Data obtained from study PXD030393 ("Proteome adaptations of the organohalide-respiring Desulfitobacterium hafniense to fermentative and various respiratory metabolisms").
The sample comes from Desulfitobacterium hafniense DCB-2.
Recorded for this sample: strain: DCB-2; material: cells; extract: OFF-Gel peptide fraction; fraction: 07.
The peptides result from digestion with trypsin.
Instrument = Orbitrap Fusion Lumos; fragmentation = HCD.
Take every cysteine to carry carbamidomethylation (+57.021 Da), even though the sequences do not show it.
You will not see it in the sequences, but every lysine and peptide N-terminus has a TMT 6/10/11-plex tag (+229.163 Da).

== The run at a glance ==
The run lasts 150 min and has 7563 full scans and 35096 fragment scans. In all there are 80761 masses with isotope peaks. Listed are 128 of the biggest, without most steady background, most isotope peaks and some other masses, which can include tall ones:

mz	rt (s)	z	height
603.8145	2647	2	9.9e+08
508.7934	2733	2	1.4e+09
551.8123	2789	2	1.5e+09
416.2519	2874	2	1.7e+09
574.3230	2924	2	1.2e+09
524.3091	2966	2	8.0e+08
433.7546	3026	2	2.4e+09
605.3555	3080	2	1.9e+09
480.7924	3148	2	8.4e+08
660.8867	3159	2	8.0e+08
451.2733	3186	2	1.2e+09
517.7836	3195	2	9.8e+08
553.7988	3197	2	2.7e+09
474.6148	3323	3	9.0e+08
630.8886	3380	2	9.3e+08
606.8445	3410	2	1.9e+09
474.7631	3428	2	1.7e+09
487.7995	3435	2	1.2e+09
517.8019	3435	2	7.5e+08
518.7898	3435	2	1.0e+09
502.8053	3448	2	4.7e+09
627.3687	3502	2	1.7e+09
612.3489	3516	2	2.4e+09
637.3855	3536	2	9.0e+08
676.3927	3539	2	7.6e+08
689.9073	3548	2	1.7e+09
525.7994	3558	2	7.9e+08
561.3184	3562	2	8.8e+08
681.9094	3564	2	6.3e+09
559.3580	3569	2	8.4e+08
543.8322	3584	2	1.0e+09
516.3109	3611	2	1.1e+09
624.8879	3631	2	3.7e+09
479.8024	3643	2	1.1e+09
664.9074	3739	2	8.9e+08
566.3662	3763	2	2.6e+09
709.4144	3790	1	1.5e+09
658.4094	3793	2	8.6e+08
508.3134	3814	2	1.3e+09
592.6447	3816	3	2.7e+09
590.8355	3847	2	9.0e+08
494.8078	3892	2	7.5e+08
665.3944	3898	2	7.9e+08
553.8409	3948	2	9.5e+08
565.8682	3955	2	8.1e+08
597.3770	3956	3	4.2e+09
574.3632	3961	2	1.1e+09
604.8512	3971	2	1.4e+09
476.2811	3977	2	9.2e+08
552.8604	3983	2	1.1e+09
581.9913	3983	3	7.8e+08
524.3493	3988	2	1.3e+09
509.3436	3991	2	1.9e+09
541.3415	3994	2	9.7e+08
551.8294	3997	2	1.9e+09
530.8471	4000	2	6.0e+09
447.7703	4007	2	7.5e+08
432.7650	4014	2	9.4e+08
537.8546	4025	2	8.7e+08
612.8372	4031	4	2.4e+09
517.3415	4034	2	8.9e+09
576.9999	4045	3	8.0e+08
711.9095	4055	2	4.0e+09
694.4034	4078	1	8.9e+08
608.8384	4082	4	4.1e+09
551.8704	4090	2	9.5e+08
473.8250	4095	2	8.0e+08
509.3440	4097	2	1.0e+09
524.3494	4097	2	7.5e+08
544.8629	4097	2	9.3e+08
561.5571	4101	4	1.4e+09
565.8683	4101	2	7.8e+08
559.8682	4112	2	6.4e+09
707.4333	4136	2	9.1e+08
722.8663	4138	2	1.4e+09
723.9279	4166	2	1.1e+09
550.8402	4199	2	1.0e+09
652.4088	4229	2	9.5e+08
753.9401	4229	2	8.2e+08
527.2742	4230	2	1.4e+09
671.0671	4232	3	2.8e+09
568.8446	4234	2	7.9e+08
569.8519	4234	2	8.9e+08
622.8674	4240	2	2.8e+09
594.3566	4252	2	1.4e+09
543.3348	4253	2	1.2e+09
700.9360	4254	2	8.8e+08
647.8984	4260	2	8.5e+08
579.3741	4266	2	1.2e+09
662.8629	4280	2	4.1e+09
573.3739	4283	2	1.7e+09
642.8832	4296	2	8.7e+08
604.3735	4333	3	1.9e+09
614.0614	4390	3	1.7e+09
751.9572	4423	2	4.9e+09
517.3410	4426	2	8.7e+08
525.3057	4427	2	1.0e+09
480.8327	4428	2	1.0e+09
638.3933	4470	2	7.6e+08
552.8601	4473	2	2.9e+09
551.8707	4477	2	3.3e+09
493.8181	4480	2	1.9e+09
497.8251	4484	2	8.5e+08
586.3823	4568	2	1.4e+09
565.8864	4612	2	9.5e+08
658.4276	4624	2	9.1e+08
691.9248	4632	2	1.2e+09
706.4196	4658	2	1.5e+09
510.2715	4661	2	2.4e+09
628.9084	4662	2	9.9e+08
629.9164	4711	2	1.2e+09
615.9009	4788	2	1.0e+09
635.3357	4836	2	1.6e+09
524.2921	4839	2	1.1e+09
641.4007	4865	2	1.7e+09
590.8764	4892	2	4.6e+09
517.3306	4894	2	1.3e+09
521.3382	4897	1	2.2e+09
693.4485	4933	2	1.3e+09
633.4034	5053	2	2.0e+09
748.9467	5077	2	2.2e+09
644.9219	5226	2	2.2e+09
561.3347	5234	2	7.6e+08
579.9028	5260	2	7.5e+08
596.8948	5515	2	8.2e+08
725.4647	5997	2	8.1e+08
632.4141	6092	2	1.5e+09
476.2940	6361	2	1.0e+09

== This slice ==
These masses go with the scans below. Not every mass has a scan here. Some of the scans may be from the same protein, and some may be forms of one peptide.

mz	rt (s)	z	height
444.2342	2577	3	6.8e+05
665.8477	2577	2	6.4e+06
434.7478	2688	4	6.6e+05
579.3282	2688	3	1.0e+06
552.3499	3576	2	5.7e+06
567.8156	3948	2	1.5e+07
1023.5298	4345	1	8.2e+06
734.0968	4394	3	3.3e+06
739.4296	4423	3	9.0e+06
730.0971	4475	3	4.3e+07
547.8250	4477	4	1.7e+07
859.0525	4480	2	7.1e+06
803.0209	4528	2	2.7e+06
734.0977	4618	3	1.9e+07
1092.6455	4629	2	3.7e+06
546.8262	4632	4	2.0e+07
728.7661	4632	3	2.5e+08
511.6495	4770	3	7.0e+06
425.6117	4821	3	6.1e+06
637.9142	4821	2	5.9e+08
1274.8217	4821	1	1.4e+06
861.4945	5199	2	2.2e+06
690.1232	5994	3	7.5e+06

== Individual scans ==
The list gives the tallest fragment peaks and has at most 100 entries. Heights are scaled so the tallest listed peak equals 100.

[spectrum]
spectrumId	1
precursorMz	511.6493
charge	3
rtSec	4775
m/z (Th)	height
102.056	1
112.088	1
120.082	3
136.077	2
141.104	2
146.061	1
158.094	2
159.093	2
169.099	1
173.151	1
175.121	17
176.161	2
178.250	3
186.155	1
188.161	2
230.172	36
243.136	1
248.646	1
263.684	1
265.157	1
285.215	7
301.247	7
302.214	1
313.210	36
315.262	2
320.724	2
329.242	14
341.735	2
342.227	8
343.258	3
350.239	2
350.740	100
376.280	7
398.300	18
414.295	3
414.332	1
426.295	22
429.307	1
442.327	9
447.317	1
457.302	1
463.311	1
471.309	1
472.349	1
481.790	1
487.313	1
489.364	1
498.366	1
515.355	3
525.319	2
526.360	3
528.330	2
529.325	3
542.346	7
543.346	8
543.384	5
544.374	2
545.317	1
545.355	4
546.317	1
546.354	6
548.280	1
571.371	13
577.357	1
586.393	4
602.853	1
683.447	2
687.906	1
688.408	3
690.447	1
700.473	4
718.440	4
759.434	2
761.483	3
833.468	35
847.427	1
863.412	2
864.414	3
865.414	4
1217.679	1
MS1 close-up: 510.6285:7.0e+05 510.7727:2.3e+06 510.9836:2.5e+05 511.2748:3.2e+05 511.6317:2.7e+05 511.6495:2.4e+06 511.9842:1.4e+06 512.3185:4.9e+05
Sequences that fit:
  VIEFDPAKR (99%)
Marked peaks:
| m/z | ion |
|---|---|
| 350.74 | y4^2+ |
| 230.17 | intact tag |
| 833.47 | b5 |
| 175.12 | y1 |
| 329.24 | b1 |
| 571.37 | b3 |
| 442.33 | b2 |
| 342.23 | y4-NH3^2+ |
| 301.25 | a1 |
| 586.39 | y3-NH3 |
| 700.47 | y4 |
| 718.44 | b4 |
| 120.08 | imm(F) |
| 526.36 | int PAK |
| 515.36 | y2-NH3 |
| 683.45 | y4-NH3 |
| 158.09 | y1-NH3 |
| 141.10 | int PA-CO |
| 602.85 | y8^2+ |
| 243.14 | int IE |
| 414.33 | a2 |
| 169.10 | int PA |
| 302.21 | y3^2+ |
| 102.06 | imm(E) |
| 112.09 | imm(R-NH3) |
| 690.45 | a4 |
| 481.79 | y6^2+ |
| 429.31 | int AK |

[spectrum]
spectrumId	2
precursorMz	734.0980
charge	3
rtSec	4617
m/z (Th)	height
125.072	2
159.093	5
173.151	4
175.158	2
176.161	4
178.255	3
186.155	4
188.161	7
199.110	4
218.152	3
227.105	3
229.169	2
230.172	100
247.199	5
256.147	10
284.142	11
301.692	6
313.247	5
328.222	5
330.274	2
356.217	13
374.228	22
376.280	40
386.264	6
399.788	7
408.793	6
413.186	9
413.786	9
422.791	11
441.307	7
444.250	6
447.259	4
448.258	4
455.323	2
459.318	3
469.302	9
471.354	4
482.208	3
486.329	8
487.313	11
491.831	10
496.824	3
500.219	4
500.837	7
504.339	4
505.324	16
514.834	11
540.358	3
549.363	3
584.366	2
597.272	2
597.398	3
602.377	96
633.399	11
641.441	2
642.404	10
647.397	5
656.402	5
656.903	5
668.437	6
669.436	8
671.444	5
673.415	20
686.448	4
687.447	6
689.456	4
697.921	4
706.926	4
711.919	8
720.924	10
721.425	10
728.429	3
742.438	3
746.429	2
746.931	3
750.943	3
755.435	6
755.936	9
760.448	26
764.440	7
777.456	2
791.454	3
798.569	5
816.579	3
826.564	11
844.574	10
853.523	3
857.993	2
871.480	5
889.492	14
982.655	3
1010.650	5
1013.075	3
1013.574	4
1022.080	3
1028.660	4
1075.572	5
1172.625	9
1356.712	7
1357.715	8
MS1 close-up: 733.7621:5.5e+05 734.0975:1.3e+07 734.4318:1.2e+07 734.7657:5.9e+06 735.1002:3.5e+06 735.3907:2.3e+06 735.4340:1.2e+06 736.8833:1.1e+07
Sequences that fit: none found

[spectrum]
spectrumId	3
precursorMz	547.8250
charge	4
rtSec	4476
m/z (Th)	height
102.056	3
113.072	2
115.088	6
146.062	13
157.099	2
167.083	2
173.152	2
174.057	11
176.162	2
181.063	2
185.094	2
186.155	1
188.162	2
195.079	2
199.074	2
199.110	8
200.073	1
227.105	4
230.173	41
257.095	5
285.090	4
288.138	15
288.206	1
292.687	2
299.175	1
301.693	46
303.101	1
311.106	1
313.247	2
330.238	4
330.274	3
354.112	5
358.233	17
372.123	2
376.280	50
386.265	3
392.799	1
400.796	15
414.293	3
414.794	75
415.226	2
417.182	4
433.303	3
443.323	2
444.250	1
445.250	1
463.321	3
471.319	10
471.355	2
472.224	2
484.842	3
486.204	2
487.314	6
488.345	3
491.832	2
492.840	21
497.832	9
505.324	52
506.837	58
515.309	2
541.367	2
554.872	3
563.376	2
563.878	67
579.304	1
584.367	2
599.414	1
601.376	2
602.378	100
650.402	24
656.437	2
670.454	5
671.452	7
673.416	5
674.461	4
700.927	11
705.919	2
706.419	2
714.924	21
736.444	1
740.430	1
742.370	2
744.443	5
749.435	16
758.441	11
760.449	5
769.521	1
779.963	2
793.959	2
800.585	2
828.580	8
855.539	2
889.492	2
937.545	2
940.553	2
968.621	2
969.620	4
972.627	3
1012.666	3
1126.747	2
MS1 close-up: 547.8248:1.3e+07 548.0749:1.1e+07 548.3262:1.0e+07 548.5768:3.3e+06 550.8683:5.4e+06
Sequences that fit:
  QLKPSPW[Trp->Kynurenin]ESAPEK (90%)
Marked peaks:
| m/z | ion |
|---|---|
| 602.38 | y3 |
| 414.79 | b3^2+ |
| 506.84 | b5^2+ |
| 505.32 | y2 |
| 376.28 | y1 |
| 301.69 | y3^2+ |
| 230.17 | intact tag |
| 650.40 | b7^2+ |
| 714.92 | b8^2+ |
| 358.23 | b1 |
| 749.44 | b9-H2O^2+ |
| 288.14 | int PW[Trp->Kynurenin] |
| 758.44 | b9^2+ |
| 471.32 | b2 |
| 497.83 | b5-H2O^2+ |
| 199.11 | int PE-CO |
| 828.58 | b3 |
| 487.31 | y2-H2O |
| 673.42 | y4 |
| 760.45 | y5 |
| 330.24 | a1 |
| 227.11 | int PE |
| 417.18 | int PW[Trp->Kynurenin]E |
| 463.32 | b4^2+ |
| 1012.67 | b5 |
| 102.06 | imm(E) |
| 185.09 | int PS |
| 443.32 | a2 |
| 471.36 | int LK |
| 292.69 | y3-H2O^2+ |
| 157.10 | int PS-CO |
| 800.59 | a3 |
| 584.37 | y3-H2O |
| 889.49 | y6 |
| 706.42 | b8-H2O^2+ 13C |
| 705.92 | b8-H2O^2+ |
| 167.08 | int PS-H2O |
| 793.96 | b10^2+ |
| 472.22 | int PSPW[Trp->Kynurenin] |
| 445.25 | y6^2+ |

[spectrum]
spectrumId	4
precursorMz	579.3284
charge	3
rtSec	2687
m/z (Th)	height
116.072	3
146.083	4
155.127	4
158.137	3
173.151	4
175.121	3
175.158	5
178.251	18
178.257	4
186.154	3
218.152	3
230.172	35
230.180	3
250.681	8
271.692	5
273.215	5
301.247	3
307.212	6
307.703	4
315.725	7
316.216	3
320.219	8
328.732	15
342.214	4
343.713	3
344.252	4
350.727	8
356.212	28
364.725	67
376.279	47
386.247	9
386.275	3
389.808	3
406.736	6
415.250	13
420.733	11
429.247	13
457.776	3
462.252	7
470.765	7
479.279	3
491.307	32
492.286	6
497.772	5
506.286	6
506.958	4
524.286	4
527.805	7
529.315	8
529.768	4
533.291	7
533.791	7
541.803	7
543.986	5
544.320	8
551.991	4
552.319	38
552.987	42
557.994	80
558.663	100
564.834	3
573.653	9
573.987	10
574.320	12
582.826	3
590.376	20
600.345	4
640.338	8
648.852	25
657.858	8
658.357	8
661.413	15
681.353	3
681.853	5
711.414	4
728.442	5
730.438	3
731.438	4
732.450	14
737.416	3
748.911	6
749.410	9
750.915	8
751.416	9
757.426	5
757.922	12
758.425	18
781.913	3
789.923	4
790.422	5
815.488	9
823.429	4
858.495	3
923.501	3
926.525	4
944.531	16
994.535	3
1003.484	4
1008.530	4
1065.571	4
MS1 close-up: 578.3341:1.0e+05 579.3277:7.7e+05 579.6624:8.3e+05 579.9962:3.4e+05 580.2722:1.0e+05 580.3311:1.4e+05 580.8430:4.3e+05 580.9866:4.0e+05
Sequences that fit:
  RRADEM[Oxidation]AAVDK (99%)
Marked peaks:
| m/z | ion |
|---|---|
| 557.99 | prec-CH4SO^3+ |
| 364.73 | b4^2+ |
| 376.28 | y1 |
| 230.17 | intact tag |
| 491.31 | y2 |
| 356.21 | b4-NH3^2+ |
| 590.38 | y3 |
| 944.53 | y7-CH4SO |
| 661.41 | y4 |
| 732.45 | y5 |
| 429.25 | b5^2+ |
| 574.32 | prec-NH3^3+ 13C2 |
| 420.73 | b5-NH3^2+ |
| 573.99 | prec-NH3^3+ 13C |
| 815.49 | y6-CH4SO |
| 573.65 | prec-NH3^3+ |
| 307.21 | b3^2+ |
| 271.69 | b2^2+ |
| 728.44 | b4 |
| 711.41 | b4-NH3 |
| 529.77 | b7-NH3^2+ |
| 1008.53 | y7 |
| 386.28 | b1 |

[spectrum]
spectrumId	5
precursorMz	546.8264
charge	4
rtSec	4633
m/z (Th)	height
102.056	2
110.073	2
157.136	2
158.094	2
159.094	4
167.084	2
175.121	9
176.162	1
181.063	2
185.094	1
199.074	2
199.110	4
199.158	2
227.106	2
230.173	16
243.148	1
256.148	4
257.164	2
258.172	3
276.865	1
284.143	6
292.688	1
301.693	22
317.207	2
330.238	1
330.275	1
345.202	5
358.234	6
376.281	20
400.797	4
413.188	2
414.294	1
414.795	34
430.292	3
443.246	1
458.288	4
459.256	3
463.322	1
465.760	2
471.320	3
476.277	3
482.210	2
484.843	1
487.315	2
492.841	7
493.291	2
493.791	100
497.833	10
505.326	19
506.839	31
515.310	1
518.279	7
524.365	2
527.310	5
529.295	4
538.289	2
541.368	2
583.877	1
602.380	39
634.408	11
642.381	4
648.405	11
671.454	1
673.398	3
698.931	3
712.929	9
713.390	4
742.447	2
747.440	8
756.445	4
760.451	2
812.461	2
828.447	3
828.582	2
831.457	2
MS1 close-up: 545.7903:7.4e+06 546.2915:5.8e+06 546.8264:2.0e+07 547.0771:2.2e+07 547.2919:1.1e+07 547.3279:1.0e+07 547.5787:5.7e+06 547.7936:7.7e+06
Relative to scan 3, the neutral mass is about 3.99 Da lighter. Recurring here: scan 3's b3^2+, b4^2+, b5^2+, y1, y2, y3, y3^2+ and y5. Shifted by that mass, divided by the ion's charge: that scan's b7^2+ to 648.41, b8^2+ to 712.93, b9^2+ to 756.45.
Sequences that fit:
  QLKPSPWESAPEK (99%)
Marked peaks:
| m/z | ion |
|---|---|
| 602.38 | y3 |
| 414.80 | b3^2+ |
| 506.84 | b5^2+ |
| 301.69 | y3^2+ |
| 376.28 | y1 |
| 505.33 | y2 |
| 230.17 | intact tag |
| 648.41 | b7^2+ |
| 497.83 | b5-H2O^2+ |
| 712.93 | b8^2+ |
| 747.44 | b9-H2O^2+ |
| 358.23 | b1 |
| 284.14 | int PW |
| 756.45 | b9^2+ |
| 256.15 | int PW-CO |
| 159.09 | imm(W) |
| 199.11 | int PE-CO |
| 471.32 | b2 |
| 828.58 | b3 |
| 760.45 | y5 |
| 487.32 | y2-H2O |
| 167.08 | int PS-H2O |
| 227.11 | int PE |
| 413.19 | int PWE |
| 742.45 | y5-H2O |
| 102.06 | imm(E) |
| 538.29 | y7^2+ |
| 330.24 | a1 |
| 185.09 | int PS |
| 292.69 | y3-H2O^2+ |
| 463.32 | b4^2+ |

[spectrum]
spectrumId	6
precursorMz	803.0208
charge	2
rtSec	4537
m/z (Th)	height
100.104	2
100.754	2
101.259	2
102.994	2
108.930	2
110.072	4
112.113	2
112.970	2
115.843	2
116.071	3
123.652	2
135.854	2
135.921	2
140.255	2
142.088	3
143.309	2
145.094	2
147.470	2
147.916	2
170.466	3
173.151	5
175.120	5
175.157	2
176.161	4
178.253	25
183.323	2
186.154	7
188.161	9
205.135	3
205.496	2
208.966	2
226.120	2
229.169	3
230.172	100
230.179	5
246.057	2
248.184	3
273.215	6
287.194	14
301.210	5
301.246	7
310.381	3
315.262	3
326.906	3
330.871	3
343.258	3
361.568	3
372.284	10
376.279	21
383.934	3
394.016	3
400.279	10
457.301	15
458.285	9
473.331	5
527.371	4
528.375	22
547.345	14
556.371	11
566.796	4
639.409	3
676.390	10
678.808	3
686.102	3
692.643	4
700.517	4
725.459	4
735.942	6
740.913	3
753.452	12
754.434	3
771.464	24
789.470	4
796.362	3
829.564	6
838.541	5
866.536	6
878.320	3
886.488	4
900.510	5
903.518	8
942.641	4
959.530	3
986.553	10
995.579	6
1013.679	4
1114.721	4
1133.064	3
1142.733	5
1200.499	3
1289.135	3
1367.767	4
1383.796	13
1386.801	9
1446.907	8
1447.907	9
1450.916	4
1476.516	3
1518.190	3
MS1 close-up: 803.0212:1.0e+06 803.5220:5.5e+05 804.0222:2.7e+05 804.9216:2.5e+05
Sequences that fit:
  LKELAESK (90%)
Marked peaks:
| m/z | ion |
|---|---|
| 230.17 | intact tag |
| 376.28 | y1 |
| 829.56 | b3 |
| 1142.73 | b6 |
| 700.52 | b2 |
| 942.64 | b4 |
| 1013.68 | b5 |
| 343.26 | b1 |
| 315.26 | a1 |
Probable co-eluting peptide: GLGVM[Oxidation]NIEGNK, 2+, precursor 803.46. Ions: b2 400.28, b3 457.30, y3 547.35, b4 556.37, y4 676.39, y5 789.47, y6 903.52

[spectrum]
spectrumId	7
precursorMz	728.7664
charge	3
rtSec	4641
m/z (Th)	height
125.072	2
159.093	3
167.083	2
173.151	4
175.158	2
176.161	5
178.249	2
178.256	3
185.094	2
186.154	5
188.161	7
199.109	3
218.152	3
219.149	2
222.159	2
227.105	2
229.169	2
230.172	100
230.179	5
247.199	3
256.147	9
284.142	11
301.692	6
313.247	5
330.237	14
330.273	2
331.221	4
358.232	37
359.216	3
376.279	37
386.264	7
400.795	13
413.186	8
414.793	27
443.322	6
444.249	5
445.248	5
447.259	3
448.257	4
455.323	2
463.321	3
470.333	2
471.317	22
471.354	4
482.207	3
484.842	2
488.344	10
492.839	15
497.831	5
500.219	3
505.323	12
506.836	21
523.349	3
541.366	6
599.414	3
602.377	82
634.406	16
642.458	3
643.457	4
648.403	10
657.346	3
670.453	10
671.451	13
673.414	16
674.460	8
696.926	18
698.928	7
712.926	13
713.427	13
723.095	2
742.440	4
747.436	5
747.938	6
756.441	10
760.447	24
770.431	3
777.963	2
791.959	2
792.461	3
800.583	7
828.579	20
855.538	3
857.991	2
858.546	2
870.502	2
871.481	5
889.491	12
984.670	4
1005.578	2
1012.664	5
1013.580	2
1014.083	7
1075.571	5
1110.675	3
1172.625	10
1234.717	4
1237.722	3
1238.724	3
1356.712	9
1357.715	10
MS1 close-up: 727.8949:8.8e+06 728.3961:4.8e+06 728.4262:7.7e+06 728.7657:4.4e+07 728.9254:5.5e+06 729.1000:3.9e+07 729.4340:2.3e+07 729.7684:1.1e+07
The same neutral mass as scan 5, at another charge and at about the same time. Recurring here: that scan's b7^2+, b8^2+, b9^2+, y1, y2, y3, y3^2+ and y5.
Sequences that fit:
  QLKPSPWESAPEK (99%)
Marked peaks:
| m/z | ion |
|---|---|
| 230.17 | intact tag |
| 602.38 | y3 |
| 358.23 | b1 |
| 376.28 | y1 |
| 414.79 | b3^2+ |
| 760.45 | y5 |
| 471.32 | b2 |
| 506.84 | b5^2+ |
| 828.58 | b3 |
| 673.41 | y4 |
| 330.24 | a1 |
| 713.43 | b8^2+ 13C |
| 712.93 | b8^2+ |
| 889.49 | y6 |
| 505.32 | y2 |
| 284.14 | int PW |
| 1172.63 | y8 |
| 756.44 | b9^2+ |
| 1357.72 | y10 13C |
| 648.40 | b7^2+ |
| 256.15 | int PW-CO |
| 1356.71 | y10 |
| 413.19 | int PWE |
| 800.58 | a3 |
| 443.32 | a2 |
| 301.69 | y3^2+ |
| 747.94 | b9-H2O^2+ 13C |
| 445.25 | y6^2+ |
| 1012.66 | b5 |
| 747.44 | b9-H2O^2+ |
| 497.83 | b5-H2O^2+ |
| 1075.57 | y7 |
| 871.48 | y6-H2O |
| 984.67 | a5 |
| 742.44 | y5-H2O |
| 471.35 | int LK |
| 159.09 | imm(W) |
| 500.22 | int SPWE |
| 792.46 | b10^2+ 13C |
| 199.11 | int PE-CO |
| 463.32 | b4^2+ |
| 227.11 | int PE |
| 167.08 | int PS-H2O |
| 723.10 | prec-NH3^3+ |
| 455.32 | int KP |
| 185.09 | int PS |
| 791.96 | b10^2+ |

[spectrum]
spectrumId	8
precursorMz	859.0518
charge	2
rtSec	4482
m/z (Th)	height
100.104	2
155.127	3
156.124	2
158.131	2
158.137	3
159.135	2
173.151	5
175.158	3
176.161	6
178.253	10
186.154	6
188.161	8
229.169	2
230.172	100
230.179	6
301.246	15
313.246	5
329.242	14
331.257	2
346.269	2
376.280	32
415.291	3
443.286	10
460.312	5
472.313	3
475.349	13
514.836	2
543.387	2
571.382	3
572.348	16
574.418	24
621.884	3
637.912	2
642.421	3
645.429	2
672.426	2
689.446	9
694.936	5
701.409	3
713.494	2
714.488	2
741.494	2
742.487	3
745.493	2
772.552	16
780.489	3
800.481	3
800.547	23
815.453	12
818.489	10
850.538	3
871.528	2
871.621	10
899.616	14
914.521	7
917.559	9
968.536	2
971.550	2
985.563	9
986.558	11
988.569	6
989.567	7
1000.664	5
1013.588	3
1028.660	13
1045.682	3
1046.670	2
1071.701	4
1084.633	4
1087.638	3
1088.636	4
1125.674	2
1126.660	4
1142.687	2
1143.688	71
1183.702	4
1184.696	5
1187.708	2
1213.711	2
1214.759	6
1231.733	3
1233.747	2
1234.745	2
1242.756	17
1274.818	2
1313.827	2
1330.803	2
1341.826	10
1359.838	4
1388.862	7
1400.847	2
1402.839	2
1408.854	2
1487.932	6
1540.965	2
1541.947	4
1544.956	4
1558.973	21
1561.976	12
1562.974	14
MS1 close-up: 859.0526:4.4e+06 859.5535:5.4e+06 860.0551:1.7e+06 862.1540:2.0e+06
Sequences that fit:
  VNKVEDVVK (99%)
Marked peaks:
| m/z | ion |
|---|---|
| 230.17 | intact tag |
| 1143.69 | b6 |
| 376.28 | y1 |
| 574.42 | y3 |
| 800.55 | b3 |
| 1242.76 | b7 |
| 772.55 | a3 |
| 572.35 | b6^2+ |
| 301.25 | a1 |
| 329.24 | b1 |
| 899.62 | b4 |
| 1028.66 | b5 |
| 475.35 | y2 |
| 818.49 | y5 |
| 443.29 | b2 |
| 1341.83 | b8 |
| 871.62 | a4 |
| 689.45 | y4 |
| 917.56 | y6 |
| 1388.86 | y8 |
| 1214.76 | a7 |
| 694.94 | y8^2+ |
| 1000.66 | a5 |
| 1126.66 | b6-NH3 |
| 472.31 | int NK |
| 571.38 | int NKV |
| 621.88 | b7^2+ |
| 850.54 | prec-NH3^2+ |
| 415.29 | a2 |
| 800.48 | y5-H2O |
| 701.41 | int KVED |
| 1274.82 | y7 |
| 1313.83 | a8 |
| 514.84 | b5^2+ |
| 1125.67 | b6-H2O |
| 637.91 | y7^2+ |

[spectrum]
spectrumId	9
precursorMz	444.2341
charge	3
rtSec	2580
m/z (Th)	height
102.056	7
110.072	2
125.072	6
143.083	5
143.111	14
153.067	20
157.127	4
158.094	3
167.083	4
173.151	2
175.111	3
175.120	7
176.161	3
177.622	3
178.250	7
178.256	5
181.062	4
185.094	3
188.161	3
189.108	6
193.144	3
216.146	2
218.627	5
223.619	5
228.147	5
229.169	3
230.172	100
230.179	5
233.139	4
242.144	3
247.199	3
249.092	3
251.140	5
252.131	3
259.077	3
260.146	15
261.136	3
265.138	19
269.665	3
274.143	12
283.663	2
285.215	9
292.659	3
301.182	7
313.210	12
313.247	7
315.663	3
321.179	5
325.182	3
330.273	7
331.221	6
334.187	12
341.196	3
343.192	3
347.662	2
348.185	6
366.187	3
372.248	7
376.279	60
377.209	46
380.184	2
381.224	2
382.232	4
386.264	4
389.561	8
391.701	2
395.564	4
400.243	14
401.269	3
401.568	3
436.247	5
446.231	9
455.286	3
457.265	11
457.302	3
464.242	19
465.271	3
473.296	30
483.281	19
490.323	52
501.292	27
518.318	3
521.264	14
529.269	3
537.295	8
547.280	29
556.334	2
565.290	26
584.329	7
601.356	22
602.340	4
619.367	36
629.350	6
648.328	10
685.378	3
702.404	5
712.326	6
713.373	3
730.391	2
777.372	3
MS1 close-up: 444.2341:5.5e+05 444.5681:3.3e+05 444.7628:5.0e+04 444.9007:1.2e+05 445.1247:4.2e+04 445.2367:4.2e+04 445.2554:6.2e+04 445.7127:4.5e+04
Sequences that fit:
  M[Oxidation]STM[Oxidation]ENK (99%)
Marked peaks:
| m/z | ion |
|---|---|
| 230.17 | intact tag |
| 376.28 | y1 |
| 490.32 | y2 |
| 377.21 | b1 |
| 619.37 | y3 |
| 473.30 | y2-NH3 |
| 547.28 | b3-H2O |
| 501.29 | b3-CH4SO |
| 565.29 | b3 |
| 601.36 | y3-H2O |
| 464.24 | b2 |
| 400.24 | b2-CH4SO |
| 648.33 | b4-CH4SO |
| 446.23 | b2-H2O |
| 537.30 | a3 |
| 102.06 | imm(E) |
| 301.18 | y3-H2O^2+ |
| 712.33 | b4 |
| 702.40 | y4-CH4SO |
| 436.25 | a2 |
| 602.34 | y3-NH3 |
| 777.37 | b5-CH4SO |

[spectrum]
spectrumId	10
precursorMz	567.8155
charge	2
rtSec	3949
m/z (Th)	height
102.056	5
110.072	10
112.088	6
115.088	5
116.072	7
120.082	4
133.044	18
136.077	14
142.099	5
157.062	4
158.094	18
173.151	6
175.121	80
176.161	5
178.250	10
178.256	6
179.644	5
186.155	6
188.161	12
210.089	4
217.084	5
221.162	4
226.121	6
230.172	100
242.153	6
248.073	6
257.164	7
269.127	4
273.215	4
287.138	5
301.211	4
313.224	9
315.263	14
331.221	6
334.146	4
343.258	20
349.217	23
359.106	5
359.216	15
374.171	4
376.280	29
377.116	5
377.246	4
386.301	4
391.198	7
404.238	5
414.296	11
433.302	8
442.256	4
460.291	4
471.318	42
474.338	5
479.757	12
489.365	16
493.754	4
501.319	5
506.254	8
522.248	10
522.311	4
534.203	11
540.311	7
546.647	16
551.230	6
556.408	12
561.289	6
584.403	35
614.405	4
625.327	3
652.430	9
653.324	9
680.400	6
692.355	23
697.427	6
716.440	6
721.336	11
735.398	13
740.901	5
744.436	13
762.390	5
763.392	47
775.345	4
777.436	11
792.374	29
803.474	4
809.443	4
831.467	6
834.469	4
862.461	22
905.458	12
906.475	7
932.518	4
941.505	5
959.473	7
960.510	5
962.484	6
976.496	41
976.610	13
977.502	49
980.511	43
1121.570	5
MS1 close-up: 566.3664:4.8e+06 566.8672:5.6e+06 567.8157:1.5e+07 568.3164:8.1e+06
Sequences that fit:
  LAGICSER (99%)
Marked peaks:
| m/z | ion |
|---|---|
| 230.17 | intact tag |
| 175.12 | y1 |
| 471.32 | b3 |
| 584.40 | b4 |
| 792.37 | y7 |
| 343.26 | b1 |
| 158.09 | y1-NH3 |
| 133.04 | imm(C(cam)) |
| 315.26 | a1 |
| 744.44 | b5 |
| 556.41 | a4 |
| 721.34 | y6 |
| 414.30 | b2 |
| 534.20 | y4-NH3 |
| 391.20 | y3 |
| 716.44 | a5 |
| 112.09 | imm(R-NH3) |
| 551.23 | y4 |
| 831.47 | b6 |
| 242.15 | int AGI |
| 377.12 | int CSE |
| 359.11 | int CSE-H2O |
| 960.51 | b7 |
| 102.06 | imm(E) |
| 287.14 | y2-NH3 |
| 374.17 | y3-NH3 |
| 803.47 | a6 |
| 386.30 | a2 |
| 932.52 | a7 |
| 775.35 | y7-NH3 |

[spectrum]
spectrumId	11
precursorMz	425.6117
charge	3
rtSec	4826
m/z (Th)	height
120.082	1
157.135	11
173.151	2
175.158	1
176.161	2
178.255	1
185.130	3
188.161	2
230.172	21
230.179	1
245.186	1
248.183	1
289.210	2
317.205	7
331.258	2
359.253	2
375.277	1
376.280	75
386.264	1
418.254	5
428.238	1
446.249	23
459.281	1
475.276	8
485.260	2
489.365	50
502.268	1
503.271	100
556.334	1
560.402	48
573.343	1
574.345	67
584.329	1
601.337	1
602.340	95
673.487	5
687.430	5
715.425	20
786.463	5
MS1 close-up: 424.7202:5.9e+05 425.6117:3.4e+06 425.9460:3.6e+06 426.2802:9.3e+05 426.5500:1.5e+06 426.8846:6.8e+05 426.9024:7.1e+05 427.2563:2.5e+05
Sequences that fit:
  SEGVIALK (99%)
Marked peaks:
| m/z | ion |
|---|---|
| 503.27 | b3 |
| 602.34 | b4 |
| 376.28 | y1 |
| 574.35 | a4 |
| 489.37 | y2 |
| 560.40 | y3 |
| 446.25 | b2 |
| 230.17 | intact tag |
| 715.43 | b5 |
| 157.14 | int IA-CO |
| 475.28 | a3 |
| 317.21 | b1 |
| 786.46 | b6 |
| 418.25 | a2 |
| 687.43 | a5 |
| 673.49 | y4 |
| 185.13 | int IA |
| 289.21 | a1 |
| 485.26 | b3-H2O |
| 359.25 | y1-NH3 |
| 245.19 | y2^2+ |
| 428.24 | b2-H2O |
| 584.33 | b4-H2O |

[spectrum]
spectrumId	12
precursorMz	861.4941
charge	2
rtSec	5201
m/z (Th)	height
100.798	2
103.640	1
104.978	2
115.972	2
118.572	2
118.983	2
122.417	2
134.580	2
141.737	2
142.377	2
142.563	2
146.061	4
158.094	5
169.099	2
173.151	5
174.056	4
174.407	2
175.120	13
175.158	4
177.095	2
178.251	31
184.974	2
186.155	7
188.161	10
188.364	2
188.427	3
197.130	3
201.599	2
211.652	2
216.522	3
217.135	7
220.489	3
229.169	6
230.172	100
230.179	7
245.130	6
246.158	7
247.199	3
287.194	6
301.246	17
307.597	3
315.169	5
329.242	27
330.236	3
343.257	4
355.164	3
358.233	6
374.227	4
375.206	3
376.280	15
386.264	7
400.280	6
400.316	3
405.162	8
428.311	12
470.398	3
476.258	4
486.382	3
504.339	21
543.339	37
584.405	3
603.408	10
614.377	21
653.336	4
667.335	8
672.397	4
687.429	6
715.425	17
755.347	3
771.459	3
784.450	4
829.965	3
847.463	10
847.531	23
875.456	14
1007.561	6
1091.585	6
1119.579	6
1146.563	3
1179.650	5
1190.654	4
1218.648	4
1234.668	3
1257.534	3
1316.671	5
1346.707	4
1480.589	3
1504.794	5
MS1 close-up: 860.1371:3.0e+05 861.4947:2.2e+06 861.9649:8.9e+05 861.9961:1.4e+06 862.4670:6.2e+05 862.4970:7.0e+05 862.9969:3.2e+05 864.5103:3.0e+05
Sequences that fit:
  VVDATCPFVQK (99%)
Marked peaks:
| m/z | ion |
|---|---|
| 230.17 | intact tag |
| 543.34 | b3 |
| 329.24 | b1 |
| 847.53 | y5 |
| 504.34 | y2 |
| 614.38 | b4 |
| 715.43 | b5 |
| 301.25 | a1 |
| 376.28 | y1 |
| 875.46 | b6 |
| 428.31 | b2 |
| 603.41 | y3 |
| 847.46 | a6 |
| 405.16 | int CPF |
| 1007.56 | y6 |
| 1091.59 | y7-NH3 |
| 1119.58 | b8 |
| 687.43 | a5 |
| 1179.65 | y8 |
| 1218.65 | b9 |
| 1346.71 | b10 |
| 1190.65 | a9 |
| 375.21 | int FVQ |
| 400.32 | a2 |

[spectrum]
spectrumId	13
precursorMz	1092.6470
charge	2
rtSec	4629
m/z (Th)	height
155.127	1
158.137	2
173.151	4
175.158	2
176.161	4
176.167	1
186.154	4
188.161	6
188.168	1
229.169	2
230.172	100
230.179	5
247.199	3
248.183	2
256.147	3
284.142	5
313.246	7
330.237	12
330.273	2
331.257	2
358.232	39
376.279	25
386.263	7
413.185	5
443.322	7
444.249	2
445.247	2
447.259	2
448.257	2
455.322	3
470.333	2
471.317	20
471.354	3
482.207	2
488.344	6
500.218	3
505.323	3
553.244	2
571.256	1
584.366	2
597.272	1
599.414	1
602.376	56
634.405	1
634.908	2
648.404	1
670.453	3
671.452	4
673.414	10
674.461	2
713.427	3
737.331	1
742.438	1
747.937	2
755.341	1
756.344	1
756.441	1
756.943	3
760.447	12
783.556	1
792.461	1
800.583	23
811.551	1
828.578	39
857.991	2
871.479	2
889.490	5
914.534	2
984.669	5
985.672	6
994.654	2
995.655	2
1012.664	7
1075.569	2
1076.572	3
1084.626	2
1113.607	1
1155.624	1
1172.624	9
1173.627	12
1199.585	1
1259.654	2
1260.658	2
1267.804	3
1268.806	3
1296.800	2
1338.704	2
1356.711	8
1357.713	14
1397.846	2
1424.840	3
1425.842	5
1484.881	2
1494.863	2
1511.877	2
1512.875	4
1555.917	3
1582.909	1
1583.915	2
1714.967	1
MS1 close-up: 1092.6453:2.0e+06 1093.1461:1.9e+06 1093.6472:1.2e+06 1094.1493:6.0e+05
The same neutral mass as scan 7, in a different charge state and at about the same time. Shared peaks include that scan's y3, y4, y5, y6, y6^2+, y7, y8 and y10.
Sequences that fit:
  QLKPSPWESAPEK (99%)
Marked peaks:
| m/z | ion |
|---|---|
| 230.17 | intact tag |
| 602.38 | y3 |
| 358.23 | b1 |
| 828.58 | b3 |
| 376.28 | y1 |
| 800.58 | a3 |
| 471.32 | b2 |
| 760.45 | y5 |
| 1173.63 | y8 13C |
| 330.24 | a1 |
| 673.41 | y4 |
| 1172.62 | y8 |
| 1356.71 | y10 |
| 443.32 | a2 |
| 1012.66 | b5 |
| 985.67 | a5 13C |
| 889.49 | y6 |
| 284.14 | int PW |
| 413.19 | int PWE |
| 984.67 | a5 |
| 505.32 | y2 |
| 256.15 | int PW-CO |
| 500.22 | int SPWE |
| 1424.84 | b8 |
| 455.32 | int KP |
| 471.35 | int LK |
| 445.25 | y6^2+ |
| 1583.92 | b10 13C |
| 995.66 | b5-H2O 13C |
| 1260.66 | y9 13C |
| 994.65 | b5-H2O |
| 1511.88 | b9 |
| 584.37 | y3-H2O |
| 1259.65 | y9 |
| 1338.70 | y10-H2O |
| 1075.57 | y7 |
| 871.48 | y6-H2O |
| 1582.91 | b10 |
| 811.55 | b3-NH3 |
| 571.26 | int PWESA |
| 756.44 | b9^2+ |
| 648.40 | b7^2+ |
| 742.44 | y5-H2O |
| 597.27 | int PSPWE |

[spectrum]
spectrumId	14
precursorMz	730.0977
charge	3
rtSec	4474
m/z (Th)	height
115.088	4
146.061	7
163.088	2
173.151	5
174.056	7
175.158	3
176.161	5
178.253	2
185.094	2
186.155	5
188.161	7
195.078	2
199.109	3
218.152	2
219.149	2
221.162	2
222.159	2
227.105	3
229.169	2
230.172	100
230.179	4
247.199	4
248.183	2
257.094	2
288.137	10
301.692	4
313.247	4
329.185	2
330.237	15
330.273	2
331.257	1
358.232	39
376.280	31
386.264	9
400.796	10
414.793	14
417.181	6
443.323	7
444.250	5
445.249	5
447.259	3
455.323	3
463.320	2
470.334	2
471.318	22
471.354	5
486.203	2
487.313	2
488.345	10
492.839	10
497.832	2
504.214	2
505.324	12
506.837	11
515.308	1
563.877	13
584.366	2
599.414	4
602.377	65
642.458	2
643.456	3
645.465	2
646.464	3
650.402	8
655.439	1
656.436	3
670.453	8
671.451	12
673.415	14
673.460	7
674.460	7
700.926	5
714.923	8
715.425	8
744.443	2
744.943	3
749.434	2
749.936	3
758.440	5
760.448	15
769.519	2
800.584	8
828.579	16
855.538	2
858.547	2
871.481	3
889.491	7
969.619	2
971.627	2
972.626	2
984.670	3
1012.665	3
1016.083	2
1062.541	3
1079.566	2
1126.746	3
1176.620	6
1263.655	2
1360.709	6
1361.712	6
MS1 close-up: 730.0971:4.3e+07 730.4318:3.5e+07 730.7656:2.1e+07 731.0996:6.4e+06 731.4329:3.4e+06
The same neutral mass as scan 3, at another charge and at about the same time. Recurring here: scan 3's y1, y2, y3, y3^2+, y4, y5, y6 and y6^2+.
Sequences that fit:
  QLKPSPW[Trp->Kynurenin]ESAPEK (90%)
Marked peaks:
| m/z | ion |
|---|---|
| 230.17 | intact tag |
| 602.38 | y3 |
| 358.23 | b1 |
| 376.28 | y1 |
| 471.32 | b2 |
| 828.58 | b3 |
| 330.24 | a1 |
| 760.45 | y5 |
| 673.42 | y4 |
| 414.79 | b3^2+ |
| 505.32 | y2 |
| 506.84 | b5^2+ |
| 288.14 | int PW[Trp->Kynurenin] |
| 715.43 | b8^2+ 13C |
| 650.40 | b7^2+ |
| 800.58 | a3 |
| 714.92 | b8^2+ |
| 443.32 | a2 |
| 889.49 | y6 |
| 1176.62 | y8 |
| 417.18 | int PW[Trp->Kynurenin]E |
| 1361.71 | y10 13C |
| 1360.71 | y10 |
| 471.35 | int LK |
| 445.25 | y6^2+ |
| 758.44 | b9^2+ |
| 301.69 | y3^2+ |
| 984.67 | a5 |
| 199.11 | int PE-CO |
| 1012.67 | b5 |
| 871.48 | y6-H2O |
| 1062.54 | y7-NH3 |
| 227.11 | int PE |
| 749.94 | b9-H2O^2+ 13C |
| 455.32 | int KP |
| 749.43 | b9-H2O^2+ |
| 504.21 | int SPW[Trp->Kynurenin]E |
| 487.31 | y2-H2O |
| 1263.66 | y9 |
| 584.37 | y3-H2O |
| 185.09 | int PS |
| 1079.57 | y7 |
| 497.83 | b5-H2O^2+ |
| 463.32 | b4^2+ |
| 655.44 | int LKPS |

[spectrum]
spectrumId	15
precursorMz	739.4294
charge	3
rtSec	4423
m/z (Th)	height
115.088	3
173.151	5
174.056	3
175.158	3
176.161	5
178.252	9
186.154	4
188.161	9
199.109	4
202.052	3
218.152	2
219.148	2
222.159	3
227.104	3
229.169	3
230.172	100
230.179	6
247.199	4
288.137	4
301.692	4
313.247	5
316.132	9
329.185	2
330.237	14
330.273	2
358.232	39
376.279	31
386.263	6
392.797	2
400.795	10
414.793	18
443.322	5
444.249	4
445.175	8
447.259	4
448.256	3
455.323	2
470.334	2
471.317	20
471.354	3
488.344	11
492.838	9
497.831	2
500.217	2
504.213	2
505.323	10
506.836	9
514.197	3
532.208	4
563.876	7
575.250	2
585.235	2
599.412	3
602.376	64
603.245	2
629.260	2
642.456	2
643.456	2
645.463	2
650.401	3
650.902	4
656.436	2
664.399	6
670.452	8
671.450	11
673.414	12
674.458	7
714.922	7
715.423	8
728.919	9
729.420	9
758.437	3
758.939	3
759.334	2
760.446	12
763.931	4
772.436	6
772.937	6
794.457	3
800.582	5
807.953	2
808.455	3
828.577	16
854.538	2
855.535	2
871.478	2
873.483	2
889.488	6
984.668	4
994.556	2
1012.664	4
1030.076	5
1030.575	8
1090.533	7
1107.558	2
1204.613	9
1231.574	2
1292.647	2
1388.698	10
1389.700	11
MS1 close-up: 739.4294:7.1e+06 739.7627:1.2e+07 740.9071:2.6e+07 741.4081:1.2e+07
Against scan 13, the neutral mass is about 31.99 Da heavier. Shared peaks include scan 13's b3, b5, y1, y2, y3, y4, y5 and y6. Moved by the same mass, divided by the ion's charge: scan 13's b7^2+ to 664.40, b9^2+ to 772.44, y7 to 1107.56, y8 to 1204.61, y10 to 1388.70.
Sequences that fit:
  QLKPSPW[Dioxidation]ESAPEK (90%)
Marked peaks:
| m/z | ion |
|---|---|
| 230.17 | intact tag |
| 602.38 | y3 |
| 358.23 | b1 |
| 376.28 | y1 |
| 471.32 | b2 |
| 414.79 | b3^2+ |
| 828.58 | b3 |
| 330.24 | a1 |
| 673.41 | y4 |
| 760.45 | y5 |
| 1389.70 | y10 13C |
| 505.32 | y2 |
| 1388.70 | y10 |
| 729.42 | b8^2+ 13C |
| 1204.61 | y8 |
| 316.13 | int PW[Dioxidation] |
| 728.92 | b8^2+ |
| 506.84 | b5^2+ |
| 445.18 | int PW[Dioxidation]E |
| 1090.53 | y7-NH3 |
| 772.94 | b9^2+ 13C |
| 889.49 | y6 |
| 772.44 | b9^2+ |
| 664.40 | b7^2+ |
| 443.32 | a2 |
| 800.58 | a3 |
| 301.69 | y3^2+ |
| 1012.66 | b5 |
| 532.21 | int SPW[Dioxidation]E |
| 984.67 | a5 |
| 199.11 | int PE-CO |
| 288.14 | int PW[Dioxidation]-CO |
| 227.10 | int PE |
| 471.35 | int LK |
| 808.46 | b10^2+ 13C |
| 871.48 | y6-H2O |
| 807.95 | b10^2+ |
| 500.22 | int PSPW[Dioxidation] |
| 603.25 | int PW[Dioxidation]ESA |
| 629.26 | int PSPW[Dioxidation]E |
| 873.48 | y11^2+ |
| 1107.56 | y7 |
| 497.83 | b5-H2O^2+ |
| 455.32 | int KP |

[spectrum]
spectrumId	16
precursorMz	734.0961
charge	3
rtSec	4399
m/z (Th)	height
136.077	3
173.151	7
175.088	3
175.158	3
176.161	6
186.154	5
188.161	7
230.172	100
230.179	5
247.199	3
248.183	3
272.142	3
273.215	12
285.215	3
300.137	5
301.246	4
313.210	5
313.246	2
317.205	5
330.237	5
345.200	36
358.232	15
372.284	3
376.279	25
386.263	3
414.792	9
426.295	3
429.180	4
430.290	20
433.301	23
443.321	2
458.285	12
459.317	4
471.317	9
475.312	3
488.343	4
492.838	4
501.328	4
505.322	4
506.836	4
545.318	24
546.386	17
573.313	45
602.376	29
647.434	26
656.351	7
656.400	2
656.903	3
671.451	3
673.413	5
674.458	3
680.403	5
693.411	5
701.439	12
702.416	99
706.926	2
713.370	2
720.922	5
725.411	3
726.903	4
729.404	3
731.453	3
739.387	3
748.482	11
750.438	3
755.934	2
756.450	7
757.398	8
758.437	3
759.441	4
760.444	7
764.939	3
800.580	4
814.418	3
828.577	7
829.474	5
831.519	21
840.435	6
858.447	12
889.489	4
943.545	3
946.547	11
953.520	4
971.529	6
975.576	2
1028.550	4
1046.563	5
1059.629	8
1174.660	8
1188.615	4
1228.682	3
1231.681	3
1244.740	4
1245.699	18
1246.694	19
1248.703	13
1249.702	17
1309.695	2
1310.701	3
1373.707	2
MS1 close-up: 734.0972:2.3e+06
Sequences that fit:
  QLKPSPW[Oxidation]ESAPEK (40%)
  QLKPSP[Oxidation]WESAPEK (35%)
The site of the modification is ambiguous.
Marked peaks, assuming the first:
| m/z | ion |
|---|---|
| 230.17 | intact tag |
| 602.38 | y3 |
| 376.28 | y1 |
| 358.23 | b1 |
| 471.32 | b2 |
| 414.79 | b3^2+ |
| 760.44 | y5 |
| 828.58 | b3 |
| 330.24 | a1 |
| 720.92 | b8^2+ |
| 673.41 | y4 |
| 506.84 | b5^2+ |
| 505.32 | y2 |
| 800.58 | a3 |
| 1188.62 | y8 |
| 889.49 | y6 |
| 656.90 | b7^2+ 13C |
| 656.40 | b7^2+ |
| 443.32 | a2 |

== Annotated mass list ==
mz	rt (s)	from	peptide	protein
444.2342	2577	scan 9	M[Oxidation]STM[Oxidation]ENK	ispH
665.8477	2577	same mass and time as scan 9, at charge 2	M[Oxidation]STM[Oxidation]ENK	ispH
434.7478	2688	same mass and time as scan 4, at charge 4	RRADEM[Oxidation]AAVDK	ispH
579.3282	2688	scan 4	RRADEM[Oxidation]AAVDK	ispH
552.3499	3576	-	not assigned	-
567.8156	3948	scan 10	LAGICSER	ispH
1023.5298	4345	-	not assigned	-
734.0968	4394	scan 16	QLKPSPW[Oxidation]ESAPEK (only a guess)	ispH, if the peptide is right
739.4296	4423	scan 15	QLKPSPW[Dioxidation]ESAPEK	ispH
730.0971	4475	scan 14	QLKPSPW[Trp->Kynurenin]ESAPEK	ispH
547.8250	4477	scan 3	QLKPSPW[Trp->Kynurenin]ESAPEK	ispH
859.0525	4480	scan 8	VNKVEDVVK	ispH
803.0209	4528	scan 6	LKELAESK	ispH
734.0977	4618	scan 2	not assigned	-
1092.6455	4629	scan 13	QLKPSPWESAPEK	ispH
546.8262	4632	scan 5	QLKPSPWESAPEK	ispH
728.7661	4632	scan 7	QLKPSPWESAPEK	ispH
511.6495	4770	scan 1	VIEFDPAKR	ispH
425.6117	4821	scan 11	SEGVIALK	ispH
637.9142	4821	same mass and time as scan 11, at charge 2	SEGVIALK	ispH
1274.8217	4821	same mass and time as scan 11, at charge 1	SEGVIALK	ispH
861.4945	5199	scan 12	VVDATCPFVQK	ispH
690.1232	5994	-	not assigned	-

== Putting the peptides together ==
- Scans 1, 3, 4, 5, 6, 7, 8, 9, 10, 11, 12, 13, 14 and 15: 9 peptides of 4-hydroxy-3-methylbut-2-enyl diphosphate reductase (ispH, B8G2Q3). These scans cover residues 89-99, 221-228, 271-277, 321-328, 367-385, 435-443, 540-552 and 593-601 of its 661 residues. Scan 16 may belong here too.